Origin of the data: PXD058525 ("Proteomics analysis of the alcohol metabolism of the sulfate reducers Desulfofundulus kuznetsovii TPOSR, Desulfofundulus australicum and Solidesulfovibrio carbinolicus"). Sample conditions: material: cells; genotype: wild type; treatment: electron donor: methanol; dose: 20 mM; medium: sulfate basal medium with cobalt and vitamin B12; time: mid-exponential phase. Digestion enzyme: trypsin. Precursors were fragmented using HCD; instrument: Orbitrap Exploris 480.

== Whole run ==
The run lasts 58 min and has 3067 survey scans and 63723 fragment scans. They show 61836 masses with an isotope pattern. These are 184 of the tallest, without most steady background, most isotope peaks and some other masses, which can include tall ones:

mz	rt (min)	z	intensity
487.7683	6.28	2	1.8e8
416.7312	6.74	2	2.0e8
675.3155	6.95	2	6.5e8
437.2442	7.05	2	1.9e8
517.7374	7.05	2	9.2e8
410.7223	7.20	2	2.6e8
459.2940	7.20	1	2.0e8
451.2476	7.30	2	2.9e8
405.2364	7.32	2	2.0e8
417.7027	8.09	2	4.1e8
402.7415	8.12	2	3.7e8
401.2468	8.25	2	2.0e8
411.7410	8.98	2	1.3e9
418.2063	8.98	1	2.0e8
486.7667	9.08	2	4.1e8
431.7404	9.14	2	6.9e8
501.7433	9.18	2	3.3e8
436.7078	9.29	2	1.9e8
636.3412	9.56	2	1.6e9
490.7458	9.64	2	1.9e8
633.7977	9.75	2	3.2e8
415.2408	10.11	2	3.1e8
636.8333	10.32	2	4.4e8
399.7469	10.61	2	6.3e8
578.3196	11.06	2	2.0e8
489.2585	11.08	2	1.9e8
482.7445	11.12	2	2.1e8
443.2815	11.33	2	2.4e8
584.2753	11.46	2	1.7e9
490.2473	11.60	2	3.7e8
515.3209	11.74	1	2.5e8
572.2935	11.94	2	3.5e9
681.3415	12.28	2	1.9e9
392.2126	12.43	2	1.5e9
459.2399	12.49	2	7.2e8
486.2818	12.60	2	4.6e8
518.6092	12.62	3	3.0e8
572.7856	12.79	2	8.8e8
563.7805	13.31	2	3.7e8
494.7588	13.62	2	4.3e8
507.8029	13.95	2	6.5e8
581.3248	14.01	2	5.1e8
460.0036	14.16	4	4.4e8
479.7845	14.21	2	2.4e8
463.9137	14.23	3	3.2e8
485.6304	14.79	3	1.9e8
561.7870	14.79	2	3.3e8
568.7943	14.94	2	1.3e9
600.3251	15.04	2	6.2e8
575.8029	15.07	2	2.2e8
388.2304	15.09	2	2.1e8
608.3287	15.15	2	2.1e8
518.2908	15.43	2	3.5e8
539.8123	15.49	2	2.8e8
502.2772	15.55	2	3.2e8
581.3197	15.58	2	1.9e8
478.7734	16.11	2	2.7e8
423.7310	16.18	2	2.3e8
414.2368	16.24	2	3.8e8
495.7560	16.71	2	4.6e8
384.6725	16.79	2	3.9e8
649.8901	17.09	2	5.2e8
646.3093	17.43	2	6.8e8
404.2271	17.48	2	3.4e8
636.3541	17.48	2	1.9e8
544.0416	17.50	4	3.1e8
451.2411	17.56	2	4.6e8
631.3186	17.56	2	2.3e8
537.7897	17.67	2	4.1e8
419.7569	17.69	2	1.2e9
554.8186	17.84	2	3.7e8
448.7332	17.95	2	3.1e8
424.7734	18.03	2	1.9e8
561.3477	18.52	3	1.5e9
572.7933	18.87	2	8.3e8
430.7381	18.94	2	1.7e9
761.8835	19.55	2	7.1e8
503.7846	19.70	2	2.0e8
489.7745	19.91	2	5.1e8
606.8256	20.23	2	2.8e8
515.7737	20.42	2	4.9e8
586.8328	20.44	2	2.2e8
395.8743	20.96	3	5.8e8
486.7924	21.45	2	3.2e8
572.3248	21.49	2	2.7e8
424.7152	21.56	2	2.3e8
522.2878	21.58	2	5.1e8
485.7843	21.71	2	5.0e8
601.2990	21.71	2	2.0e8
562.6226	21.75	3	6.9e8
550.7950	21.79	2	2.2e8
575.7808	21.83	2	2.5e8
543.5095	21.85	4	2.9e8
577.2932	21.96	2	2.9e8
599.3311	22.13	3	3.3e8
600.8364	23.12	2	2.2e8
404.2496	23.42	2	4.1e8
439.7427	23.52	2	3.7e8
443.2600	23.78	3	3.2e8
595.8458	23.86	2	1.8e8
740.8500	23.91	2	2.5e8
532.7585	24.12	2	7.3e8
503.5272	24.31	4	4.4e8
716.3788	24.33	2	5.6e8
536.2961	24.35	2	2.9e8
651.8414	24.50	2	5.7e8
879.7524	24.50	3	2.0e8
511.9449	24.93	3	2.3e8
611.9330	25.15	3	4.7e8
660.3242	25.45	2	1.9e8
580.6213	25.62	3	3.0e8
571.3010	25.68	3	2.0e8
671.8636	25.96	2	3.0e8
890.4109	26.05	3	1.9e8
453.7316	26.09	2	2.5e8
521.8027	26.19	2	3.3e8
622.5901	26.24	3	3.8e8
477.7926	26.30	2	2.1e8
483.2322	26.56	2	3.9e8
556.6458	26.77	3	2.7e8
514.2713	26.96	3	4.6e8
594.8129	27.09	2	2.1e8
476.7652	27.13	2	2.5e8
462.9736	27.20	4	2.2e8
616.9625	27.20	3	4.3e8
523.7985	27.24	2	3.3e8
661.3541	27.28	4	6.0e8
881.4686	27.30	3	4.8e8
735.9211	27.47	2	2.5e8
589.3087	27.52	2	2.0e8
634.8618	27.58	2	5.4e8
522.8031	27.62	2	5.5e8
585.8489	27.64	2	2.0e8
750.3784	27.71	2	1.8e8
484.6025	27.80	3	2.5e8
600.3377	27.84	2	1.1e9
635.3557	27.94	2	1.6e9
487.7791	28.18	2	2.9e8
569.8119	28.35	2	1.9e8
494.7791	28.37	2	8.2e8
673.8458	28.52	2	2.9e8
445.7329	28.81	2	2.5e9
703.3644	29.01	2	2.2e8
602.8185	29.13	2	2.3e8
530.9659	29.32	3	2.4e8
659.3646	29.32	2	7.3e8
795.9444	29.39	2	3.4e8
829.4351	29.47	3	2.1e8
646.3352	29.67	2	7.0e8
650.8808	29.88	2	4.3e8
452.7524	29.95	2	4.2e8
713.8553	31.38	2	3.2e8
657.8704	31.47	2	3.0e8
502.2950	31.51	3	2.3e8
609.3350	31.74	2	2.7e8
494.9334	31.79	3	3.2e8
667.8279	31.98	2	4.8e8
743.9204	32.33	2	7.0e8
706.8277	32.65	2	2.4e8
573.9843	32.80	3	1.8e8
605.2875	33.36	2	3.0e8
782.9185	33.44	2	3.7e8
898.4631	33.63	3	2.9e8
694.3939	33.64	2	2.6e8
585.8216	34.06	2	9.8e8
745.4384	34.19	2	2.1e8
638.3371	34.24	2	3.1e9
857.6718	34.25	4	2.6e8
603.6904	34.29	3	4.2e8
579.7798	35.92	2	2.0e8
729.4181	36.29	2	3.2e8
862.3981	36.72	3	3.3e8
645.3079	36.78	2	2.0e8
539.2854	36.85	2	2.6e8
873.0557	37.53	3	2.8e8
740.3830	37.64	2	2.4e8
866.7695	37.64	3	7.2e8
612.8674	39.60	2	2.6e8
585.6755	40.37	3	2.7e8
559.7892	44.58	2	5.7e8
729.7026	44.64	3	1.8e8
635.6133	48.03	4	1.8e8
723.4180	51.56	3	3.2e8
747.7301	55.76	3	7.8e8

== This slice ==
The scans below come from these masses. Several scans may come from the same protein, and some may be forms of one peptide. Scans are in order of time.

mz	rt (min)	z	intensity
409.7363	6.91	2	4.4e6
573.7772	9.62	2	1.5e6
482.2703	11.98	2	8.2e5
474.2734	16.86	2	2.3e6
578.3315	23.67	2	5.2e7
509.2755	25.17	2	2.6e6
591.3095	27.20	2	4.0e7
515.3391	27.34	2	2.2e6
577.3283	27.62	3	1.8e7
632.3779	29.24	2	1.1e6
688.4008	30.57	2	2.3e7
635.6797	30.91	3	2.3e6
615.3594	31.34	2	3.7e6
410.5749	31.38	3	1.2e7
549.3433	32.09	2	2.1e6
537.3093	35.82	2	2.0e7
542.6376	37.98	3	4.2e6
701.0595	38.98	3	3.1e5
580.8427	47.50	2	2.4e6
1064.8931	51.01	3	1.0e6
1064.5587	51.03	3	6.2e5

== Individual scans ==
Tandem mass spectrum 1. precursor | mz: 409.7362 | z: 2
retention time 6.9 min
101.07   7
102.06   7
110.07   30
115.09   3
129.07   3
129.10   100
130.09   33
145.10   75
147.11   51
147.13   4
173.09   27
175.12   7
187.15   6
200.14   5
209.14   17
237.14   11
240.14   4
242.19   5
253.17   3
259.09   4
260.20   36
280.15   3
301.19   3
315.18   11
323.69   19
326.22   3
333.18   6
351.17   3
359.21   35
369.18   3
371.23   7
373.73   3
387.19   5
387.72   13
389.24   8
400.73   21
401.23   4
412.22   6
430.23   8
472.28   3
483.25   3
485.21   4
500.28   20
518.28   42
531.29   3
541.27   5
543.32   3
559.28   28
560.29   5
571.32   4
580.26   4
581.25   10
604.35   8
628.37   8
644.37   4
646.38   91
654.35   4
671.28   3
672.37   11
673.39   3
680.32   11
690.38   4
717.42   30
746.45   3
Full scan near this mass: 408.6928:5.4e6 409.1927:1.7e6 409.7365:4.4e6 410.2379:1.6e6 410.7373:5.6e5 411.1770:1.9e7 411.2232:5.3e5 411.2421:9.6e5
Best match: TAKEELK
Probability correct: 0.99
Protein: Alpha-hydroxy-acid oxidizing enzyme (C3Y92_10185, A0A4P6HLU6, Solidesulfovibrio carbinolicus)
Fragment assignments:
147.11,y1 +K
260.20,y2 +L
389.24,y3 +E
518.28,y4 +E
646.38,y5 +K
323.69,y5++
717.42,y6 +A
359.21,y6++
173.09,b2 +TA
301.19,b3 +K
430.23,b4 +E
559.28,b5 +E
280.15,b5++
129.10,y1-H2O
130.09,y1-NH3
242.19,y2-H2O
371.23,y3-H2O
500.28,y4-H2O
628.37,y5-H2O
315.18,y5-NH3++
412.22,b4-H2O
541.27,b5-H2O
654.35,b6-H2O
145.10,a2
400.73,parent-H2O++
401.23,parent-NH3++
200.14,int(AK)
259.09,int(EE)
369.18,int(KEE-H2O)
387.19,int(KEE)
102.06,imm(E)

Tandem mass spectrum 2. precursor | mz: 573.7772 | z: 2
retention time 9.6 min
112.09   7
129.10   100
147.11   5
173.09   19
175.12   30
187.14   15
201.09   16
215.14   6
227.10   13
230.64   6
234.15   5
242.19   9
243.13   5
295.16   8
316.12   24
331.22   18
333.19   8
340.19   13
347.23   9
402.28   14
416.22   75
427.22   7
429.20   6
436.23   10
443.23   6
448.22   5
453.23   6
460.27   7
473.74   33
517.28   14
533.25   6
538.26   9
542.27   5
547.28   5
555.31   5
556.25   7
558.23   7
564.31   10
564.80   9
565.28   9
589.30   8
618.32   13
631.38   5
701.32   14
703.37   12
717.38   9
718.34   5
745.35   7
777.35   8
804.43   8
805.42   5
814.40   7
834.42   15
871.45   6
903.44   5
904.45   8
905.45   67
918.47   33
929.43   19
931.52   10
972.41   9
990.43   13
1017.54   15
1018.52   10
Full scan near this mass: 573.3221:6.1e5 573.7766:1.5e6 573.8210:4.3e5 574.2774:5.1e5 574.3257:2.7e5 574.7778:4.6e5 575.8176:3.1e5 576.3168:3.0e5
Best match: AEDLEEERR
Probability correct: 0.99
Protein: DNA 3'-5' helicase (C3Y92_16885, A0A4P6HNJ3, Solidesulfovibrio carbinolicus)
Fragment assignments:
175.12,y1 +R
331.22,y2 +R
460.27,y3 +E
589.30,y4 +E
295.16,y4++
718.34,y5 +E
416.22,y6++ +L
473.74,y7++ +D
538.26,y8++ +E
201.09,b2 +AE
316.12,b3 +D
429.20,b4 +L
558.23,b5 +E
972.41,b8 +EER
443.23,y3-NH3
701.32,y5-NH3
814.40,y6-NH3
929.43,y7-NH3
173.09,a2
112.09,imm(R-NH3)

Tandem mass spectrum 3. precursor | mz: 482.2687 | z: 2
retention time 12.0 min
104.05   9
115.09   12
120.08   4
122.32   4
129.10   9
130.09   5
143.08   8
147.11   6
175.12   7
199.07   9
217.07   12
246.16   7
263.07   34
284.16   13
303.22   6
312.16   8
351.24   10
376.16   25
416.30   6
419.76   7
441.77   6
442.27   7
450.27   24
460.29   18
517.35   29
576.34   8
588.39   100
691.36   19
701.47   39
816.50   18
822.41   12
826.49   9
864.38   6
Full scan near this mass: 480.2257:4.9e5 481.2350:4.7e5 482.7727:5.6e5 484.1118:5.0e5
Best match: M[Oxidation]DIATLRK
Probability correct: 0.99
Protein: Alpha-hydroxy-acid oxidizing enzyme (C3Y92_10185, A0A4P6HLU6, Solidesulfovibrio carbinolicus)
Fragment assignments:
147.11,y1 +K
303.22,y2 +R
416.30,y3 +L
517.35,y4 +T
588.39,y5 +A
701.47,y6 +I
351.24,y6++
816.50,y7 +D
263.07,b2 +M[Oxidation]D
376.16,b3 +I
129.10,y1-H2O
130.09,y1-NH3
199.07,b2-CH4SO
312.16,b3-CH4SO
450.27,parent-CH4SO++
104.05,imm(M)

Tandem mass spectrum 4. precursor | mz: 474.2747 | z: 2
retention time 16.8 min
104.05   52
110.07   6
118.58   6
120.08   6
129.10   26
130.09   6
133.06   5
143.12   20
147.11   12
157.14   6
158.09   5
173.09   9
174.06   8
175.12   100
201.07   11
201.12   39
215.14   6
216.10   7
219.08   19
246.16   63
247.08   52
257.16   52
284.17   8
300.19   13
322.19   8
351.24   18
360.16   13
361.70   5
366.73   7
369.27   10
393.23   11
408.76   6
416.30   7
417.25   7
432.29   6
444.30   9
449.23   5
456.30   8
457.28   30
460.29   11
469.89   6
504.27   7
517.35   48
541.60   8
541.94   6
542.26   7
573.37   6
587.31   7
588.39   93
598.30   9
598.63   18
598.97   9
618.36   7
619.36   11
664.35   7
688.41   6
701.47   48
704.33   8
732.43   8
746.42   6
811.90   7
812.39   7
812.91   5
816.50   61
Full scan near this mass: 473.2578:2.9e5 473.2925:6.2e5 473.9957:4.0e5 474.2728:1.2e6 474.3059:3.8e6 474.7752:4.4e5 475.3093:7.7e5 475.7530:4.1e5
Against scan 3, the neutral mass is about 15.99 Da lighter. Shared peaks include that scan's y1, y3, y4, y5, y6, y6++ and y7. Shifted by that mass: scan 3's b2 to 247.08, b3 to 360.16.
Best match: MDIATLRK
Probability correct: 0.99
Protein: Alpha-hydroxy-acid oxidizing enzyme (C3Y92_10185, A0A4P6HLU6, Solidesulfovibrio carbinolicus)
Fragment assignments:
147.11,y1 +K
416.30,y3 +LR
517.35,y4 +T
588.39,y5 +A
701.47,y6 +I
351.24,y6++
816.50,y7 +D
408.76,y7++
247.08,b2 +MD
360.16,b3 +I
129.10,y1-H2O
130.09,y1-NH3
219.08,a2
104.05,imm(M)

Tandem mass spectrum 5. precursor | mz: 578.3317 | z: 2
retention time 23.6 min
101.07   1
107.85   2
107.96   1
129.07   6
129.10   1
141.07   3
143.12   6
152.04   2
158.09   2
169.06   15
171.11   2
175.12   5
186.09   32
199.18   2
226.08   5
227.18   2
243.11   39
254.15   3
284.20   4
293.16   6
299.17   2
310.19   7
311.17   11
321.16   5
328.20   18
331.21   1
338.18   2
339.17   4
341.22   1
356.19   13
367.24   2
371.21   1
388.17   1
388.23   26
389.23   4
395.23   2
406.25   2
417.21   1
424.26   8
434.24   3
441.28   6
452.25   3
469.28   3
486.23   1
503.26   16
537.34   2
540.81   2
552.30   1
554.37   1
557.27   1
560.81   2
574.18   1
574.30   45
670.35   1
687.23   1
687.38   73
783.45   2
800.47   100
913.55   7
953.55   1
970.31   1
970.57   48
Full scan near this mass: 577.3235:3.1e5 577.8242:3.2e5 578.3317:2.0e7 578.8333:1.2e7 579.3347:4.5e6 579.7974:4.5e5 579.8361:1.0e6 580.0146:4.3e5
Best match: GQGIILADGGVR
Probability correct: 0.99
Protein: Alpha-hydroxy-acid oxidizing enzyme (C3Y92_10185, A0A4P6HLU6, Solidesulfovibrio carbinolicus)
Fragment assignments:
175.12,y1 +R
331.21,y3 +GV
388.23,y4 +G
503.26,y5 +D
574.30,y6 +A
687.38,y7 +L
800.47,y8 +I
913.55,y9 +I
970.57,y10 +G
186.09,b2 +GQ
243.11,b3 +G
356.19,b4 +I
469.28,b5 +I
371.21,y4-NH3
486.23,y5-NH3
557.27,y6-NH3
670.35,y7-NH3
783.45,y8-NH3
953.55,y10-NH3
540.81,y11-H2O++
169.06,b2-NH3
226.08,b3-NH3
338.18,b4-H2O
339.17,b4-NH3
452.25,b5-NH3
158.09,a2
328.20,a4
441.28,a5
143.12,int(GI-CO)
171.11,int(GI)
199.18,int(II-CO)
227.18,int(II)
284.20,int(GII)
299.17,int(QGI)
101.07,imm(Q)

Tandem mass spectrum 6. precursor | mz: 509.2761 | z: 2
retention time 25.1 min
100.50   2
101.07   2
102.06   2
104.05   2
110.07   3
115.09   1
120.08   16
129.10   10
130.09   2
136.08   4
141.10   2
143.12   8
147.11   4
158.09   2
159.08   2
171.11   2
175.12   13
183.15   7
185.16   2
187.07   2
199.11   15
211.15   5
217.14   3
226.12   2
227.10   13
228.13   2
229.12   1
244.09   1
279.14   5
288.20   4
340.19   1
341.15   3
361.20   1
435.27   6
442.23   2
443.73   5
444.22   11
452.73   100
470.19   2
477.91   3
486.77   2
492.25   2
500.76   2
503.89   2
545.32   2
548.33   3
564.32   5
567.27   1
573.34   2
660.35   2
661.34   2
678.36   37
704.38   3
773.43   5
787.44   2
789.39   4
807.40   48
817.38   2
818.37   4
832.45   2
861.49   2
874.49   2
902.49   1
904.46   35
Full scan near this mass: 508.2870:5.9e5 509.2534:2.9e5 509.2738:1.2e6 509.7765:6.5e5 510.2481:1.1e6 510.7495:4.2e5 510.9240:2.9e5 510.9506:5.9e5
Best match: LPENEFIR
Probability correct: 0.99
Protein: Alpha-hydroxy-acid oxidizing enzyme (C3Y92_10185, A0A4P6HLU6, Solidesulfovibrio carbinolicus)
Fragment assignments:
175.12,y1 +R
288.20,y2 +I
435.27,y3 +F
564.32,y4 +E
678.36,y5 +N
807.40,y6 +E
904.46,y7 +P
452.73,y7++
211.15,b2 +LP
340.19,b3 +E
158.09,y1-NH3
660.35,y5-H2O
661.34,y5-NH3
789.39,y6-H2O
443.73,y7-H2O++
444.22,y7-NH3++
183.15,a2
500.76,parent-NH3++
199.11,int(PE-CO)
227.10,int(PE)
244.09,int(EN)
341.15,int(PEN)
470.19,int(PENE)
102.06,imm(E)
120.08,imm(F)

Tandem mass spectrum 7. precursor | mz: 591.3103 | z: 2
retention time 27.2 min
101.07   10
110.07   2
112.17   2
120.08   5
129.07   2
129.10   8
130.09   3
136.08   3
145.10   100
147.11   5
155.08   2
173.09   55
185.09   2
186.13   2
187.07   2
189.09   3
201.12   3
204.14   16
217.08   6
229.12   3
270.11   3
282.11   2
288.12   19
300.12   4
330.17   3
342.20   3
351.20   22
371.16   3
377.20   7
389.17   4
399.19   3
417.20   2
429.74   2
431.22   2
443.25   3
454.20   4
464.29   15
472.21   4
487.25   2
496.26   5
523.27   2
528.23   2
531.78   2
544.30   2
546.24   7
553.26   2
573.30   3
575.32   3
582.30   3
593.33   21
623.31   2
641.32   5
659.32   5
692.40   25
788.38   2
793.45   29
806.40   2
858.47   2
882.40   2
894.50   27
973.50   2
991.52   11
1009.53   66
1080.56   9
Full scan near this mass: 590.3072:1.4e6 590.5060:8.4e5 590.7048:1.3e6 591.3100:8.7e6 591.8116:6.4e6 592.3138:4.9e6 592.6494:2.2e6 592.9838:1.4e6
Best match: TADTTVELFGK
Probability correct: 0.99
Protein: Alpha-hydroxy-acid oxidizing enzyme (C3Y92_10185, A0A4P6HLU6, Solidesulfovibrio carbinolicus)
Fragment assignments:
147.11,y1 +K
204.14,y2 +G
351.20,y3 +F
464.29,y4 +L
593.33,y5 +E
692.40,y6 +V
793.45,y7 +T
894.50,y8 +T
1009.53,y9 +D
1080.56,y10 +A
173.09,b2 +TA
288.12,b3 +D
389.17,b4 +T
129.10,y1-H2O
130.09,y1-NH3
186.13,y2-H2O
575.32,y5-H2O
991.52,y9-H2O
496.26,y9-H2O++
531.78,y10-H2O++
155.08,b2-H2O
270.11,b3-H2O
371.16,b4-H2O
472.21,b5-H2O
145.10,a2
582.30,parent-H2O++
187.07,int(AD)
189.09,int(DT-CO)
201.12,int(TV)
217.08,int(DT)
229.12,int(VE)
330.17,int(TVE)
342.20,int(VEL)
417.20,int(DTTV)
431.22,int(TTVE)
443.25,int(TVEL)
120.08,imm(F)

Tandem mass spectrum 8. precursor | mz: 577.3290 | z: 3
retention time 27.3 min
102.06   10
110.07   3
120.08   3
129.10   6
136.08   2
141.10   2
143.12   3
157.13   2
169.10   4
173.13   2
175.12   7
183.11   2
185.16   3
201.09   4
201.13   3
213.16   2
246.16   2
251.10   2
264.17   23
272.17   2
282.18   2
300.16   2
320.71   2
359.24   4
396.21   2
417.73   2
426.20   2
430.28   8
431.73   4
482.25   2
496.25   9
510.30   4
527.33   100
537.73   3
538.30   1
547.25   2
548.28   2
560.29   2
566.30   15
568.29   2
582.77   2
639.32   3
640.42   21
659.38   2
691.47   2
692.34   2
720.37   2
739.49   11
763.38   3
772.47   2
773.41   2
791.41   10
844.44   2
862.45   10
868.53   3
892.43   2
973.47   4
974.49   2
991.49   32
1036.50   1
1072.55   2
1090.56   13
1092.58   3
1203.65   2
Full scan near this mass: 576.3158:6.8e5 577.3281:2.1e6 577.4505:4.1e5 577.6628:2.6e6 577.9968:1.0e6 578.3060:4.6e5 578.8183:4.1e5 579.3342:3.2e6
Best match: VLDHTPGAAEVLPAIAR
Probability correct: 0.99
Protein: Alpha-hydroxy-acid oxidizing enzyme (C3Y92_10185, A0A4P6HLU6, Solidesulfovibrio carbinolicus)
Fragment assignments:
175.12,y1 +R
246.16,y2 +A
359.24,y3 +I
430.28,y4 +A
527.33,y5 +P
264.17,y5++
640.42,y6 +L
320.71,y6++
739.49,y7 +V
868.53,y8 +E
213.16,b2 +VL
566.30,b5 +DHT
720.37,b7 +PG
791.41,b8 +A
396.21,b8++
862.45,b9 +A
431.73,b9++
991.49,b10 +E
496.25,b10++
1090.56,b11 +V
1203.65,b12 +L
510.30,y5-NH3
548.28,b5-H2O
844.44,b9-H2O
1072.55,b11-H2O
185.16,a2
538.30,a5
141.10,int(PA-CO)
169.10,int(PA)
201.09,int(AE)
282.18,int(LPA)
300.16,int(AEV)
426.20,int(PGAAE)
102.06,imm(E)
110.07,imm(H)

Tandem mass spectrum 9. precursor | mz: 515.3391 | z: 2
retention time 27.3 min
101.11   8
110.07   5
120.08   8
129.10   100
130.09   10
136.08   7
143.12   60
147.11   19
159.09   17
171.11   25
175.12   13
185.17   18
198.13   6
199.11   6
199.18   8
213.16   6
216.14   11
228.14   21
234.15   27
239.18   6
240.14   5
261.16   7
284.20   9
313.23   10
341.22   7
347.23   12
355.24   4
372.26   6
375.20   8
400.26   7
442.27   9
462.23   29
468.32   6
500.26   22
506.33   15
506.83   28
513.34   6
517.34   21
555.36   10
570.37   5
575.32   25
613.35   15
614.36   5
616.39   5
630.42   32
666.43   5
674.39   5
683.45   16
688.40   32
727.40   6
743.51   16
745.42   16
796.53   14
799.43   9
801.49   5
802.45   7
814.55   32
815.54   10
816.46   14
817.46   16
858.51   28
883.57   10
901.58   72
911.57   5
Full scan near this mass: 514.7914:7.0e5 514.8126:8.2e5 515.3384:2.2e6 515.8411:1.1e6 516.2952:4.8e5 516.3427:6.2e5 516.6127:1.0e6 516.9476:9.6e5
Best match: KSAILGLLSK
Probability correct: 0.99
Protein: DNA 3'-5' helicase (C3Y92_16885, A0A4P6HNJ3, Solidesulfovibrio carbinolicus)
Fragment assignments:
147.11,y1 +K
234.15,y2 +S
347.23,y3 +L
517.34,y5 +GL
630.42,y6 +L
743.51,y7 +I
814.55,y8 +A
901.58,y9 +S
216.14,b2 +KS
400.26,b4 +AI
513.34,b5 +L
683.45,b7 +GL
796.53,b8 +L
883.57,b9 +S
129.10,y1-H2O
130.09,y1-NH3
198.13,b2-H2O
199.11,b2-NH3
666.43,b7-NH3
101.11,a1
372.26,a4
506.83,parent-NH3++
284.20,int(ILG)
355.24,int(AILG)

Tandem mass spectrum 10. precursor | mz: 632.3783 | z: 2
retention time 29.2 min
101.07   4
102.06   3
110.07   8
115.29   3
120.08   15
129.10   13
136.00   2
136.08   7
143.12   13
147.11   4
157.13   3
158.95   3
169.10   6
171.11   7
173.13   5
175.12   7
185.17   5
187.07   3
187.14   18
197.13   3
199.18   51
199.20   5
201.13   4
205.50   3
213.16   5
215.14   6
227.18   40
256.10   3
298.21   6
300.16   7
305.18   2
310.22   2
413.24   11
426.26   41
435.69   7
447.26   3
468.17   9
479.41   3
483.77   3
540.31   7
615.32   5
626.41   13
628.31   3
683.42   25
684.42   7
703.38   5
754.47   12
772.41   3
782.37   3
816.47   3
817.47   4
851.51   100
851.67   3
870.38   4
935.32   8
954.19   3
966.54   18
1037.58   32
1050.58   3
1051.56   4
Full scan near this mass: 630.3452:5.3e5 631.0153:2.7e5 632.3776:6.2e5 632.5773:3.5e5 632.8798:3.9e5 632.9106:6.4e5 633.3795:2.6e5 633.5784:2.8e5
Best match: LLADPAGPGALIR
Probability correct: 0.99
Protein: DNA 3'-5' helicase (C3Y92_16885, A0A4P6HNJ3, Solidesulfovibrio carbinolicus)
Fragment assignments:
175.12,y1 +R
626.41,y6
683.42,y7 +G
754.47,y8 +A
851.51,y9 +P
426.26,y9++
966.54,y10 +D
483.77,y10++
1037.58,y11 +A
227.18,b2 +LL
298.21,b3 +A
413.24,b4 +D
199.18,a2
169.10,int(PA)
187.07,int(AD)
300.16,int(LAD)

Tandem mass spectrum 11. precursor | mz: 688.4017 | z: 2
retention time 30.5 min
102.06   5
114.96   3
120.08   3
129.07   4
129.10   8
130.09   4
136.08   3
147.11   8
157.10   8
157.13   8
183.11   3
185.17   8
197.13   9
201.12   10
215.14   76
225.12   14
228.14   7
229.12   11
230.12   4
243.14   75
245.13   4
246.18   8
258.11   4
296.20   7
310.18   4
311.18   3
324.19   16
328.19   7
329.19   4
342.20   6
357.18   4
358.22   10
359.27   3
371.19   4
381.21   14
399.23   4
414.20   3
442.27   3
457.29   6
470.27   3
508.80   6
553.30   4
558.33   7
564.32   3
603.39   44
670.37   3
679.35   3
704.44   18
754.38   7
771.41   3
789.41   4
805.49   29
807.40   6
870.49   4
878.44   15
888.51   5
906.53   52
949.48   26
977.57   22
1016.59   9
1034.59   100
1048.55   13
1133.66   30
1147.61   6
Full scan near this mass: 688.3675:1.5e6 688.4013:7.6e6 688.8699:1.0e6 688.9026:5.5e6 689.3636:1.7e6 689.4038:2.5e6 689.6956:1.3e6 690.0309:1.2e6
Best match: ELVGATTTPFIVK
Probability correct: 0.99
Protein: Alpha-hydroxy-acid oxidizing enzyme (C3Y92_10185, A0A4P6HLU6, Solidesulfovibrio carbinolicus)
Fragment assignments:
147.11,y1 +K
246.18,y2 +V
359.27,y3 +I
603.39,y5 +PF
704.44,y6 +T
805.49,y7 +T
906.53,y8 +T
977.57,y9 +A
1034.59,y10 +G
1133.66,y11 +V
243.14,b2 +EL
342.20,b3 +V
399.23,b4 +G
470.27,b5 +A
129.10,y1-H2O
130.09,y1-NH3
1016.59,y10-H2O
508.80,y10-H2O++
558.33,y11-H2O++
225.12,b2-H2O
324.19,b3-H2O
381.21,b4-H2O
553.30,b6-H2O
102.06,a1
215.14,a2
442.27,a5
129.07,int(GA)
157.10,int(VG)
228.14,int(VGA)
230.12,int(GAT)
245.13,int(PF)
329.19,int(VGAT)
358.22,int(PFI)
457.29,int(PFIV)
120.08,imm(F)
Likely also present: EVVVAAQDELFR [z=2] - b2 229.12, b3 328.19, y4 564.32, y7 878.44, y8 949.48, y9 1048.55, y10 1147.61

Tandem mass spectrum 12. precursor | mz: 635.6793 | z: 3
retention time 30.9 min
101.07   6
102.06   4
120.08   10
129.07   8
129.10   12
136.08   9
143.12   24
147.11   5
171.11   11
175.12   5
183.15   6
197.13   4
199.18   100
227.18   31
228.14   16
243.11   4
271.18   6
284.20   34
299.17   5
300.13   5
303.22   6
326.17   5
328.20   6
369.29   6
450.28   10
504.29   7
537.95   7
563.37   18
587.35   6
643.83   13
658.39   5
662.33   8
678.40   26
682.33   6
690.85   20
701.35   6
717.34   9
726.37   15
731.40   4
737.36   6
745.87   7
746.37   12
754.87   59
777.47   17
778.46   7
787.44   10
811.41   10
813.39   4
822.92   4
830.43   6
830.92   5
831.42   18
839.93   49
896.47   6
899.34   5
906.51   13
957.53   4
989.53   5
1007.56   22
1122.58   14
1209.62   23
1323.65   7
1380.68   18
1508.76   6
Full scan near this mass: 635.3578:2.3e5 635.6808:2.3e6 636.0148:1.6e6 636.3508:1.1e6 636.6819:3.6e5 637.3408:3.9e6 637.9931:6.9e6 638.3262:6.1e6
Best match: IIGIGAGNSDTEVDIFRK
Probability correct: 0.99
Protein: TlpA family protein disulfide reductase (C3Y92_16235, A0A4P6HNP8, Solidesulfovibrio carbinolicus)
Fragment assignments:
147.11,y1 +K
303.22,y2 +R
450.28,y3 +F
563.37,y4 +I
678.40,y5 +D
777.47,y6 +V
906.51,y7 +E
1007.56,y8 +T
504.29,y8++
1122.58,y9 +D
1209.62,y10 +S
1323.65,y11 +N
662.33,y11++
1380.68,y12 +G
690.85,y12++
726.37,y13++ +A
1508.76,y14 +G
754.87,y14++
811.41,y15++ +I
839.93,y16++ +G
896.47,y17++ +I
227.18,b2 +II
284.20,b3 +G
129.10,y1-H2O
989.53,y8-H2O
682.33,y12-NH3++
745.87,y14-H2O++
746.37,y14-NH3++
830.92,y16-H2O++
831.42,y16-NH3++
199.18,a2
101.07,int(GA-CO)
129.07,int(GA)
143.12,int(IG-CO)
171.11,int(IG)
228.14,int(GIG)
243.11,int(AGN)
299.17,int(GIGA)
300.13,int(GAGN)
102.06,imm(E)
120.08,imm(F)

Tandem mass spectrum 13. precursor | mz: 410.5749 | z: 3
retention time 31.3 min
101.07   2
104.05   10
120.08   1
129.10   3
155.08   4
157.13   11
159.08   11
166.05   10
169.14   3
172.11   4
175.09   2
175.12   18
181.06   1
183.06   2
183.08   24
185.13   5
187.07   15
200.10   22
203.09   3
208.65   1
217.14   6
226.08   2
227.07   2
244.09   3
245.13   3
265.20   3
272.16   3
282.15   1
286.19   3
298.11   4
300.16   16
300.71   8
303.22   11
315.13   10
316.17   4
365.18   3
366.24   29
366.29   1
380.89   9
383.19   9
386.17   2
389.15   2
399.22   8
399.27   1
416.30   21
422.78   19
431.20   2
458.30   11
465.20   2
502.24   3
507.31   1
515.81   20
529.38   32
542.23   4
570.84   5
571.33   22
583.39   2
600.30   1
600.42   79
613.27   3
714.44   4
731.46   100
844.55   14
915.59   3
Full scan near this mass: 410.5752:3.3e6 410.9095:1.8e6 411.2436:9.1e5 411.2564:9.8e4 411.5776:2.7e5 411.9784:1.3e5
Best match: AQDAIMALLKR
Probability correct: 0.99
Protein: Alpha-hydroxy-acid oxidizing enzyme (C3Y92_10185, A0A4P6HLU6, Solidesulfovibrio carbinolicus)
Fragment assignments:
175.12,y1 +R
303.22,y2 +K
416.30,y3 +L
208.65,y3++
529.38,y4 +L
265.20,y4++
600.42,y5 +A
300.71,y5++
731.46,y6 +M
366.24,y6++
844.55,y7 +I
422.78,y7++
915.59,y8 +A
458.30,y8++
515.81,y9++ +D
200.10,b2 +AQ
315.13,b3 +D
386.17,b4 +A
286.19,y2-NH3
399.27,y3-NH3
583.39,y5-NH3
714.44,y6-NH3
570.84,y10-H2O++
571.33,y10-NH3++
183.08,b2-NH3
298.11,b3-NH3
613.27,b6-NH3
172.11,a2
157.13,int(AI-CO)
159.08,int(DA-CO)
175.09,int(MA-CO)
185.13,int(AI)
187.07,int(DA)
203.09,int(MA)
217.14,int(IM-CO)
244.09,int(QD)
245.13,int(IM)
300.16,int(DAI)
316.17,int(AIM)
431.20,int(DAIM)
101.07,imm(Q)
104.05,imm(M)

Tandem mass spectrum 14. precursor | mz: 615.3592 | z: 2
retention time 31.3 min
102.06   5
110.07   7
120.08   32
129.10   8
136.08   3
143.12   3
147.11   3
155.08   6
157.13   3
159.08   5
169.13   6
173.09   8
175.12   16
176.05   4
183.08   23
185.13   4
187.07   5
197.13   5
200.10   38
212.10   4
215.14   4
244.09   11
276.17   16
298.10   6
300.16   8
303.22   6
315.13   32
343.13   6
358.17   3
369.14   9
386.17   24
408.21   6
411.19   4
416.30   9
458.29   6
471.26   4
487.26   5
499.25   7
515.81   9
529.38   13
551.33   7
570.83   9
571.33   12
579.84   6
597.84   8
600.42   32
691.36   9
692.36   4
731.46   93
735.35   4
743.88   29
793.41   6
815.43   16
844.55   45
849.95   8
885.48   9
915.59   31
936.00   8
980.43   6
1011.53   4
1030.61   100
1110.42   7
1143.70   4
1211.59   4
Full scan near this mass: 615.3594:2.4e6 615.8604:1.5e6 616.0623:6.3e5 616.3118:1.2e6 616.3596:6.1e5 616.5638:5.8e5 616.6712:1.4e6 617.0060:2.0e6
Same neutral mass as scan 13, in a different charge state and at about the same time. Shared peaks include that scan's y3, y4, y5, y6, y7, y8, y8++ and y9++.
Best match: AQDAIMALLKR
Probability correct: 0.99
Protein: Alpha-hydroxy-acid oxidizing enzyme (C3Y92_10185, A0A4P6HLU6, Solidesulfovibrio carbinolicus)
Fragment assignments:
175.12,y1 +R
303.22,y2 +K
416.30,y3 +L
529.38,y4 +L
600.42,y5 +A
731.46,y6 +M
844.55,y7 +I
915.59,y8 +A
458.29,y8++
1030.61,y9 +D
515.81,y9++
579.84,y10++ +Q
200.10,b2 +AQ
315.13,b3 +D
386.17,b4 +A
499.25,b5 +I
570.83,y10-H2O++
571.33,y10-NH3++
183.08,b2-NH3
298.10,b3-NH3
369.14,b4-NH3
358.17,a4
471.26,a5
157.13,int(AI-CO)
159.08,int(DA-CO)
185.13,int(AI)
187.07,int(DA)
244.09,int(QD)
300.16,int(DAI)

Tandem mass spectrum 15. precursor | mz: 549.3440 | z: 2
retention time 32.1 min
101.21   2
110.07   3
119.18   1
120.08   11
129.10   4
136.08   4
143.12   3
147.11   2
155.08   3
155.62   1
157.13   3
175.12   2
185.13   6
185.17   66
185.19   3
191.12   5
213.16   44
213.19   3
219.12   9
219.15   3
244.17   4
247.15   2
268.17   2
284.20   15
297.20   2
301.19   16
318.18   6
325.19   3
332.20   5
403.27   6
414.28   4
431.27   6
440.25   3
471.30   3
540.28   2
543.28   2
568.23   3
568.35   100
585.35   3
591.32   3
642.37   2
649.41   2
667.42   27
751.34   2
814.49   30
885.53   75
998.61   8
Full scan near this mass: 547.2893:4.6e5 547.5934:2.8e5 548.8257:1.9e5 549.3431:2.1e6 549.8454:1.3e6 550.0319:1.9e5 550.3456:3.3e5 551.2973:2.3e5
Best match: VLAFVPGIGPK
Probability correct: 0.99
Protein: DNA 3'-5' helicase (C3Y92_16885, A0A4P6HNJ3, Solidesulfovibrio carbinolicus)
Fragment assignments:
147.11,y1 +K
244.17,y2 +P
301.19,y3 +G
414.28,y4 +I
471.30,y5 +G
568.35,y6 +P
667.42,y7 +V
814.49,y8 +F
885.53,y9 +A
998.61,y10 +L
213.16,b2 +VL
284.20,b3 +A
431.27,b4 +F
129.10,y1-H2O
185.17,a2
403.27,a4
155.08,int(PG)
157.13,int(LA-CO)
185.13,int(LA)
191.12,int(AF-CO)
219.12,int(AF)
219.15,int(FV-CO)
247.15,int(FV)
268.17,int(PGI)
318.18,int(AFV)
325.19,int(PGIG)
332.20,int(LAF)
120.08,imm(F)

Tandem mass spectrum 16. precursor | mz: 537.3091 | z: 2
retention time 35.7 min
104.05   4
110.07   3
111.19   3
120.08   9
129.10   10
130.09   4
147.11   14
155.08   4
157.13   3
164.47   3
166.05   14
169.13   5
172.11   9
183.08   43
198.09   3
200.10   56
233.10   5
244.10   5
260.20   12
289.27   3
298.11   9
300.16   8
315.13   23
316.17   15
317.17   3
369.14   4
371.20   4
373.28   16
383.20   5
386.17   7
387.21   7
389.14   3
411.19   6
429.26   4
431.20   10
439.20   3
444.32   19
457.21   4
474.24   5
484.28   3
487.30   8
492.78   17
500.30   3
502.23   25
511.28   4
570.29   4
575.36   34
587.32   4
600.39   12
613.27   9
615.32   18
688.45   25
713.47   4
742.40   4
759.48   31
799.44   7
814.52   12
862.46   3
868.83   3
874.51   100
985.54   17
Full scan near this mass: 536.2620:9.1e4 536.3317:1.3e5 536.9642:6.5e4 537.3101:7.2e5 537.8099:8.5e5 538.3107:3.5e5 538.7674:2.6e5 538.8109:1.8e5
Against scan 13, the neutral mass is about 156.10 Da lighter. Recurring here: scan 13's b2, b3 and b4. Shifted by that mass: scan 13's y2 to 147.11 (y1 here), y3 to 260.20 (y2 here), y4 to 373.28 (y3 here), y5 to 444.32 (y4 here), y6 to 575.36 (y5 here).
Best match: AQDAIMALLK
Probability correct: 0.99
Protein: Alpha-hydroxy-acid oxidizing enzyme (C3Y92_10185, A0A4P6HLU6, Solidesulfovibrio carbinolicus)
Fragment assignments:
147.11,y1 +K
260.20,y2 +L
373.28,y3 +L
444.32,y4 +A
575.36,y5 +M
688.45,y6 +I
759.48,y7 +A
874.51,y8 +D
200.10,b2 +AQ
315.13,b3 +D
386.17,b4 +A
129.10,y1-H2O
130.09,y1-NH3
985.54,y9-NH3
492.78,y9-H2O++
183.08,b2-NH3
298.11,b3-NH3
369.14,b4-NH3
613.27,b6-NH3
172.11,a2
244.10,int(QD)
300.16,int(DAI)
316.17,int(AIM)
387.21,int(AIMA)
429.26,int(IMAL)
431.20,int(DAIM)
104.05,imm(M)

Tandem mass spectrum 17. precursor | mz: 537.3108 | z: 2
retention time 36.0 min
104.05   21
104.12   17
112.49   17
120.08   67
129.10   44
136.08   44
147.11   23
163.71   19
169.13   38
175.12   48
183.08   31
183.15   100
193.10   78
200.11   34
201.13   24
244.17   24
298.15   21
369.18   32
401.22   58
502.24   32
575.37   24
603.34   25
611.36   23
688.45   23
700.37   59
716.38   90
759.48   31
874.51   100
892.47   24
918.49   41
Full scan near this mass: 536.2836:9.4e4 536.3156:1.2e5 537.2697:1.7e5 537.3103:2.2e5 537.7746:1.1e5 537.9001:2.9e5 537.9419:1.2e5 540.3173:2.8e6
The same precursor as scan 16 and at about the same time. Shared peaks include scan 16's b2, y1, y5, y6, y7 and y8.
Best match: AQDAIMALLK
Probability correct: 0.99
Protein: Alpha-hydroxy-acid oxidizing enzyme (C3Y92_10185, A0A4P6HLU6, Solidesulfovibrio carbinolicus)
Fragment assignments:
147.11,y1 +K
575.37,y5
688.45,y6 +I
759.48,y7 +A
874.51,y8 +D
200.11,b2 +AQ
129.10,y1-H2O
183.08,b2-NH3
104.05,imm(M)

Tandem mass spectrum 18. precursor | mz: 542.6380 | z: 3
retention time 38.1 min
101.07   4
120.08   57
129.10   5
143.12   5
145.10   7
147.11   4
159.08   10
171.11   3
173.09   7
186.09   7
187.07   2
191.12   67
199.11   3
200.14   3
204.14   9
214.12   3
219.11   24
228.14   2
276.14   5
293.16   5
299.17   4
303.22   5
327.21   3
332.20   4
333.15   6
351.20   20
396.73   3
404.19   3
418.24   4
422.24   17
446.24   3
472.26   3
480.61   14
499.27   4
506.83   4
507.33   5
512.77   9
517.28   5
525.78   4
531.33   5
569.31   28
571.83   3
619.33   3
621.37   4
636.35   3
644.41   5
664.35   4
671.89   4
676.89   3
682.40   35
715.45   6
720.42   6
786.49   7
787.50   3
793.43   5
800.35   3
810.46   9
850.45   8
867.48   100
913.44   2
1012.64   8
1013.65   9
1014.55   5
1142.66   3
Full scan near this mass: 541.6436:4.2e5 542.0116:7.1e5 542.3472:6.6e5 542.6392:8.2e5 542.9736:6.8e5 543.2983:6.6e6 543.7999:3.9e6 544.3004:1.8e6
Best match: DAPTVNELAALIDKR
Probability correct: 0.90
Protein: TlpA family protein disulfide reductase (C3Y92_16235, A0A4P6HNP8, Solidesulfovibrio carbinolicus)
Fragment assignments:
303.22,y2 +KR
418.24,y3 +D
531.33,y4 +I
644.41,y5 +L
715.45,y6 +A
786.49,y7 +A
1142.66,y10 +NEL
571.83,y10++
621.37,y11++ +V
671.89,y12++ +T
720.42,y13++ +P
480.61,y13+++
187.07,b2 +DA
159.08,a2
Likely also present: AFGQLFAFGK [z=2] - y1 147.11, y2 204.14, b2 219.11, b3 276.14, y3 351.20, b4 404.19, y4 422.24, b5 517.28, y5 569.31, b6 664.35, y6 682.40, y7 810.46, y8 867.48, y9 1014.55

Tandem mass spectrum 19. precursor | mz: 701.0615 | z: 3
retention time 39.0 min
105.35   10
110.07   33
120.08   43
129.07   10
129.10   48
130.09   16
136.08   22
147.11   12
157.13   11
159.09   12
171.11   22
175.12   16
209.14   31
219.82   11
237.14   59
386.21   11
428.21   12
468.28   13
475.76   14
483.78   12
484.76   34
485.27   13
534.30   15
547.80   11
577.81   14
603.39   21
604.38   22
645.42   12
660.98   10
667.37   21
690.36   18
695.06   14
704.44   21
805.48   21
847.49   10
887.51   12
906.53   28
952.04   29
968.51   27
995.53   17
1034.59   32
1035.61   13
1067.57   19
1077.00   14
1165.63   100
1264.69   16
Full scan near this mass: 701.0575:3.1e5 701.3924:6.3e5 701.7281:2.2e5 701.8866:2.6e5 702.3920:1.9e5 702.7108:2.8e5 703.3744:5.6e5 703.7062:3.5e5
Relative to scan 11, this peptide measures about 725.37 Da heavier. The peaks in common include that scan's y1, y5, y6, y7, y8 and y10. Moved by the same mass: that scan's b2 to 968.51 (b8 here), b3 to 1067.57 (b9 here).
Best match: TPEELRELVGATTTPFIVK
Probability correct: 0.99
Protein: Alpha-hydroxy-acid oxidizing enzyme (C3Y92_10185, A0A4P6HLU6, Solidesulfovibrio carbinolicus)
Fragment assignments:
147.11,y1 +K
603.39,y5
704.44,y6 +T
805.48,y7 +T
906.53,y8 +T
1034.59,y10 +GA
887.51,y16++
952.04,y17++ +E
667.37,y18+++ +P
428.21,b7++
968.51,b8 +L
484.76,b8++
1067.57,b9 +V
129.10,y1-H2O
130.09,y1-NH3
475.76,b8-H2O++
690.36,b13-H2O++
171.11,a2
695.06,parent-H2O+++
129.07,int(GA)
120.08,imm(F)

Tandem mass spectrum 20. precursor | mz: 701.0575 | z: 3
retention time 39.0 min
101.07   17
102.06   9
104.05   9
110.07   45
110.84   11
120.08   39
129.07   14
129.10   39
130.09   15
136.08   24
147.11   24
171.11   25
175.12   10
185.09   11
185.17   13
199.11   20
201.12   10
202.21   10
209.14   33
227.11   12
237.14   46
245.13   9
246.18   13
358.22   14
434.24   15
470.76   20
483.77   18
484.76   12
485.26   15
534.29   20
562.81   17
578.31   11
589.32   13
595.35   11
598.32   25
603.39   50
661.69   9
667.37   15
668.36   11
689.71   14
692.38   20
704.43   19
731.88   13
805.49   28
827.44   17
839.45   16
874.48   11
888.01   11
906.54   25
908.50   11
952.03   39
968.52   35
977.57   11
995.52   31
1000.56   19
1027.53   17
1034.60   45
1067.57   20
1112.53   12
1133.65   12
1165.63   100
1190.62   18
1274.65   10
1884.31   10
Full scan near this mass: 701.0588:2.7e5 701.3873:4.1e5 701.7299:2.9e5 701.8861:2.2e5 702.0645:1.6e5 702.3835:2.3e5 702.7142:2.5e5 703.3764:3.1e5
Same precursor as scan 19 and at about the same time. Recurring here: that scan's y1, y5, y6, y7, y8, y10, y17++ and y18+++.
Best match: TPEELRELVGATTTPFIVK
Probability correct: 0.99
Protein: Alpha-hydroxy-acid oxidizing enzyme (C3Y92_10185, A0A4P6HLU6, Solidesulfovibrio carbinolicus)
Fragment assignments:
147.11,y1 +K
246.18,y2 +V
603.39,y5 +PFI
704.43,y6 +T
805.49,y7 +T
906.54,y8 +T
977.57,y9 +A
1034.60,y10 +G
1133.65,y11 +V
952.03,y17++
1000.56,y18++ +P
667.37,y18+++
199.11,b2 +TP
968.52,b8
484.76,b8++
1067.57,b9 +V
534.29,b9++
562.81,b10++ +G
598.32,b11++ +A
129.10,y1-H2O
130.09,y1-NH3
589.32,b11-H2O++
171.11,a2
101.07,int(GA-CO)
129.07,int(GA)
227.11,int(PE)
358.22,int(PFI)
102.06,imm(E)
120.08,imm(F)

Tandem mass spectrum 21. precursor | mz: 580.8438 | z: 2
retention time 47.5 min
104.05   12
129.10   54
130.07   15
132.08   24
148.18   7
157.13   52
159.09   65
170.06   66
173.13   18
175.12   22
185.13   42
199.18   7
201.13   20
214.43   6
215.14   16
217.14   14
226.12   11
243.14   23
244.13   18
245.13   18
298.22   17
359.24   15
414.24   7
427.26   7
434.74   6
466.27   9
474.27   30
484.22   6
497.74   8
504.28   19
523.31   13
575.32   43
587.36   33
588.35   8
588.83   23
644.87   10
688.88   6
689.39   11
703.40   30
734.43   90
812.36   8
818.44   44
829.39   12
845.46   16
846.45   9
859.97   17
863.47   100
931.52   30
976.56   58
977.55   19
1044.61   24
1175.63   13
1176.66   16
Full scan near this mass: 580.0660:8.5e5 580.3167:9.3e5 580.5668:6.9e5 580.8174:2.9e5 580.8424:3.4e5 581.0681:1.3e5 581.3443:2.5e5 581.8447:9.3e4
Best match: ALIEFLDALR
Probability correct: 0.99
Protein: DNA 3'-5' helicase (C3Y92_16885, A0A4P6HNJ3, Solidesulfovibrio carbinolicus)
Fragment assignments:
175.12,y1 +R
359.24,y3 +AL
474.27,y4 +D
587.36,y5 +L
734.43,y6 +F
863.47,y7 +E
976.56,y8 +I
185.13,b2 +AL
298.22,b3 +I
427.26,b4 +E
845.46,y7-H2O
846.45,y7-NH3
157.13,a2
Likely also present: WADKVGGDISIMLLDKASLER [z=4] - y4 504.28, y5 575.32, y7 818.44, b8 829.39, y8 931.52, y9 1044.61

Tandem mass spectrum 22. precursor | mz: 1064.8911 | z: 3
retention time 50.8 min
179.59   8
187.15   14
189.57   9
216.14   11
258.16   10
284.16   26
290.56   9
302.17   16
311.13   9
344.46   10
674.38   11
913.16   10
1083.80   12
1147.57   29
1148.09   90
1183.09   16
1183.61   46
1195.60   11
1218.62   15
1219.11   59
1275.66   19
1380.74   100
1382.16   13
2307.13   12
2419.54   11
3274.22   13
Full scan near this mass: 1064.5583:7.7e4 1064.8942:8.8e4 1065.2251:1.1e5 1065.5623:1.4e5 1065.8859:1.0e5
Best match: TLSMPILAAPMTGVLYNMGGRLPEN[Deamidated]EFIR
Probability correct: 0.25
Also possible: TLSMPILAAPMTGVLYN[Deamidated]MGGRLPENEFIR [0.25]
Same sequence; the site is what is uncertain.
Protein: Alpha-hydroxy-acid oxidizing enzyme (C3Y92_10185, A0A4P6HLU6, Solidesulfovibrio carbinolicus), if the peptide is right
Fragment assignments for the leading candidate:
1148.09,y20++
1183.61,y21++ +A
1219.11,y22++ +A
1275.66,y23++ +L
1380.74,y25++ +PI
302.17,b3 +TLS
284.16,b3-H2O
187.15,a2

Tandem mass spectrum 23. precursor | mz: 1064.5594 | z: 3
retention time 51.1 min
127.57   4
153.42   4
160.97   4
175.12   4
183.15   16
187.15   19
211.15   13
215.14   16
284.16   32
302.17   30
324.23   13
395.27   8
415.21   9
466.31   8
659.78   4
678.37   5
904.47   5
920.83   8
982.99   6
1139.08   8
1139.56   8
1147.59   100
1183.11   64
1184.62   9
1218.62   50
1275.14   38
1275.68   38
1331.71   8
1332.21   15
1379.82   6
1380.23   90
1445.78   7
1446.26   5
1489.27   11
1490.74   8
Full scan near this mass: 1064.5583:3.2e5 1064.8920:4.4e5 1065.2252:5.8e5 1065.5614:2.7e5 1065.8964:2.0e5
Best match: TLSMPILAAPMTGVLYNMGGRLPENEFIR
Probability correct: 0.90
Protein: Alpha-hydroxy-acid oxidizing enzyme (C3Y92_10185, A0A4P6HLU6, Solidesulfovibrio carbinolicus)
Fragment assignments:
175.12,y1 +R
904.47,y7
1147.59,y20++
1183.11,y21++ +A
1218.62,y22++ +A
1331.71,y24++ +IL
1380.23,y25++ +P
1489.27,y27++ +SM
215.14,b2 +TL
302.17,b3 +S
1139.08,y20-NH3++
284.16,b3-H2O
415.21,b4-H2O
1184.62,b23-NH3++
187.15,a2
183.15,int(PI-CO)
211.15,int(PI)
324.23,int(PIL)
395.27,int(PILA)
466.31,int(PILAA)
1332.21,y24++ isotope

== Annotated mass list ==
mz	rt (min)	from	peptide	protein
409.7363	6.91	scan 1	TAKEELK	Alpha-hydroxy-acid oxidizing enzyme (A0A4P6HLU6)
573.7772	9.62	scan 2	AEDLEEERR	DNA 3'-5' helicase (A0A4P6HNJ3)
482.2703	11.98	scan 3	M[Oxidation]DIATLRK	Alpha-hydroxy-acid oxidizing enzyme (A0A4P6HLU6)
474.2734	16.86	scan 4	MDIATLRK	Alpha-hydroxy-acid oxidizing enzyme (A0A4P6HLU6)
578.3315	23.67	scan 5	GQGIILADGGVR	Alpha-hydroxy-acid oxidizing enzyme (A0A4P6HLU6)
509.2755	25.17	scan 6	LPENEFIR	Alpha-hydroxy-acid oxidizing enzyme (A0A4P6HLU6)
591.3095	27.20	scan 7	TADTTVELFGK	Alpha-hydroxy-acid oxidizing enzyme (A0A4P6HLU6)
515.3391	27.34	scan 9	KSAILGLLSK	DNA 3'-5' helicase (A0A4P6HNJ3)
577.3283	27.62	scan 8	VLDHTPGAAEVLPAIAR	Alpha-hydroxy-acid oxidizing enzyme (A0A4P6HLU6)
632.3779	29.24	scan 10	LLADPAGPGALIR	DNA 3'-5' helicase (A0A4P6HNJ3)
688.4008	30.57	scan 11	ELVGATTTPFIVK	Alpha-hydroxy-acid oxidizing enzyme (A0A4P6HLU6)
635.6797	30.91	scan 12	IIGIGAGNSDTEVDIFRK	TlpA family protein disulfide reductase (A0A4P6HNP8)
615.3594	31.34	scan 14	AQDAIMALLKR	Alpha-hydroxy-acid oxidizing enzyme (A0A4P6HLU6)
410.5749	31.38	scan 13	AQDAIMALLKR	Alpha-hydroxy-acid oxidizing enzyme (A0A4P6HLU6)
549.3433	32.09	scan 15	VLAFVPGIGPK	DNA 3'-5' helicase (A0A4P6HNJ3)
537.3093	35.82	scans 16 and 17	AQDAIMALLK	Alpha-hydroxy-acid oxidizing enzyme (A0A4P6HLU6)
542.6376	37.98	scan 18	DAPTVNELAALIDKR	TlpA family protein disulfide reductase (A0A4P6HNP8)
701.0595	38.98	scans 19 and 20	TPEELRELVGATTTPFIVK	Alpha-hydroxy-acid oxidizing enzyme (A0A4P6HLU6)
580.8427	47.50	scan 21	ALIEFLDALR	DNA 3'-5' helicase (A0A4P6HNJ3)
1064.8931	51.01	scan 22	TLSMPILAAPMTGVLYNMGGRLPEN[Deamidated]EFIR (only a guess)	Alpha-hydroxy-acid oxidizing enzyme (A0A4P6HLU6), if the peptide is right
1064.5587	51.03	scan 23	TLSMPILAAPMTGVLYNMGGRLPENEFIR	Alpha-hydroxy-acid oxidizing enzyme (A0A4P6HLU6)

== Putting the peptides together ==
- Scans 1, 3, 4, 5, 6, 7, 8, 11, 13, 14, 16, 17, 19, 20 and 23: 11 peptides of Alpha-hydroxy-acid oxidizing enzyme (C3Y92_10185, A0A4P6HLU6, Solidesulfovibrio carbinolicus). These scans cover residues 1-15, 67-106, 152-162, 194-212, 240-256 and 260-271 of its 340 residues. Scan 22 may belong here too.
- Scans 2, 9, 10, 15 and 21: 5 peptides of DNA 3'-5' helicase (C3Y92_16885, A0A4P6HNJ3, Solidesulfovibrio carbinolicus). These scans cover residues 141-150, 205-217, 415-425, 454-463 and 571-579 of its 738 residues.
- Scans 12 and 18: 2 peptides of TlpA family protein disulfide reductase (C3Y92_16235, A0A4P6HNP8, Solidesulfovibrio carbinolicus). These scans cover residues 92-106 and 114-131 of its 195 residues.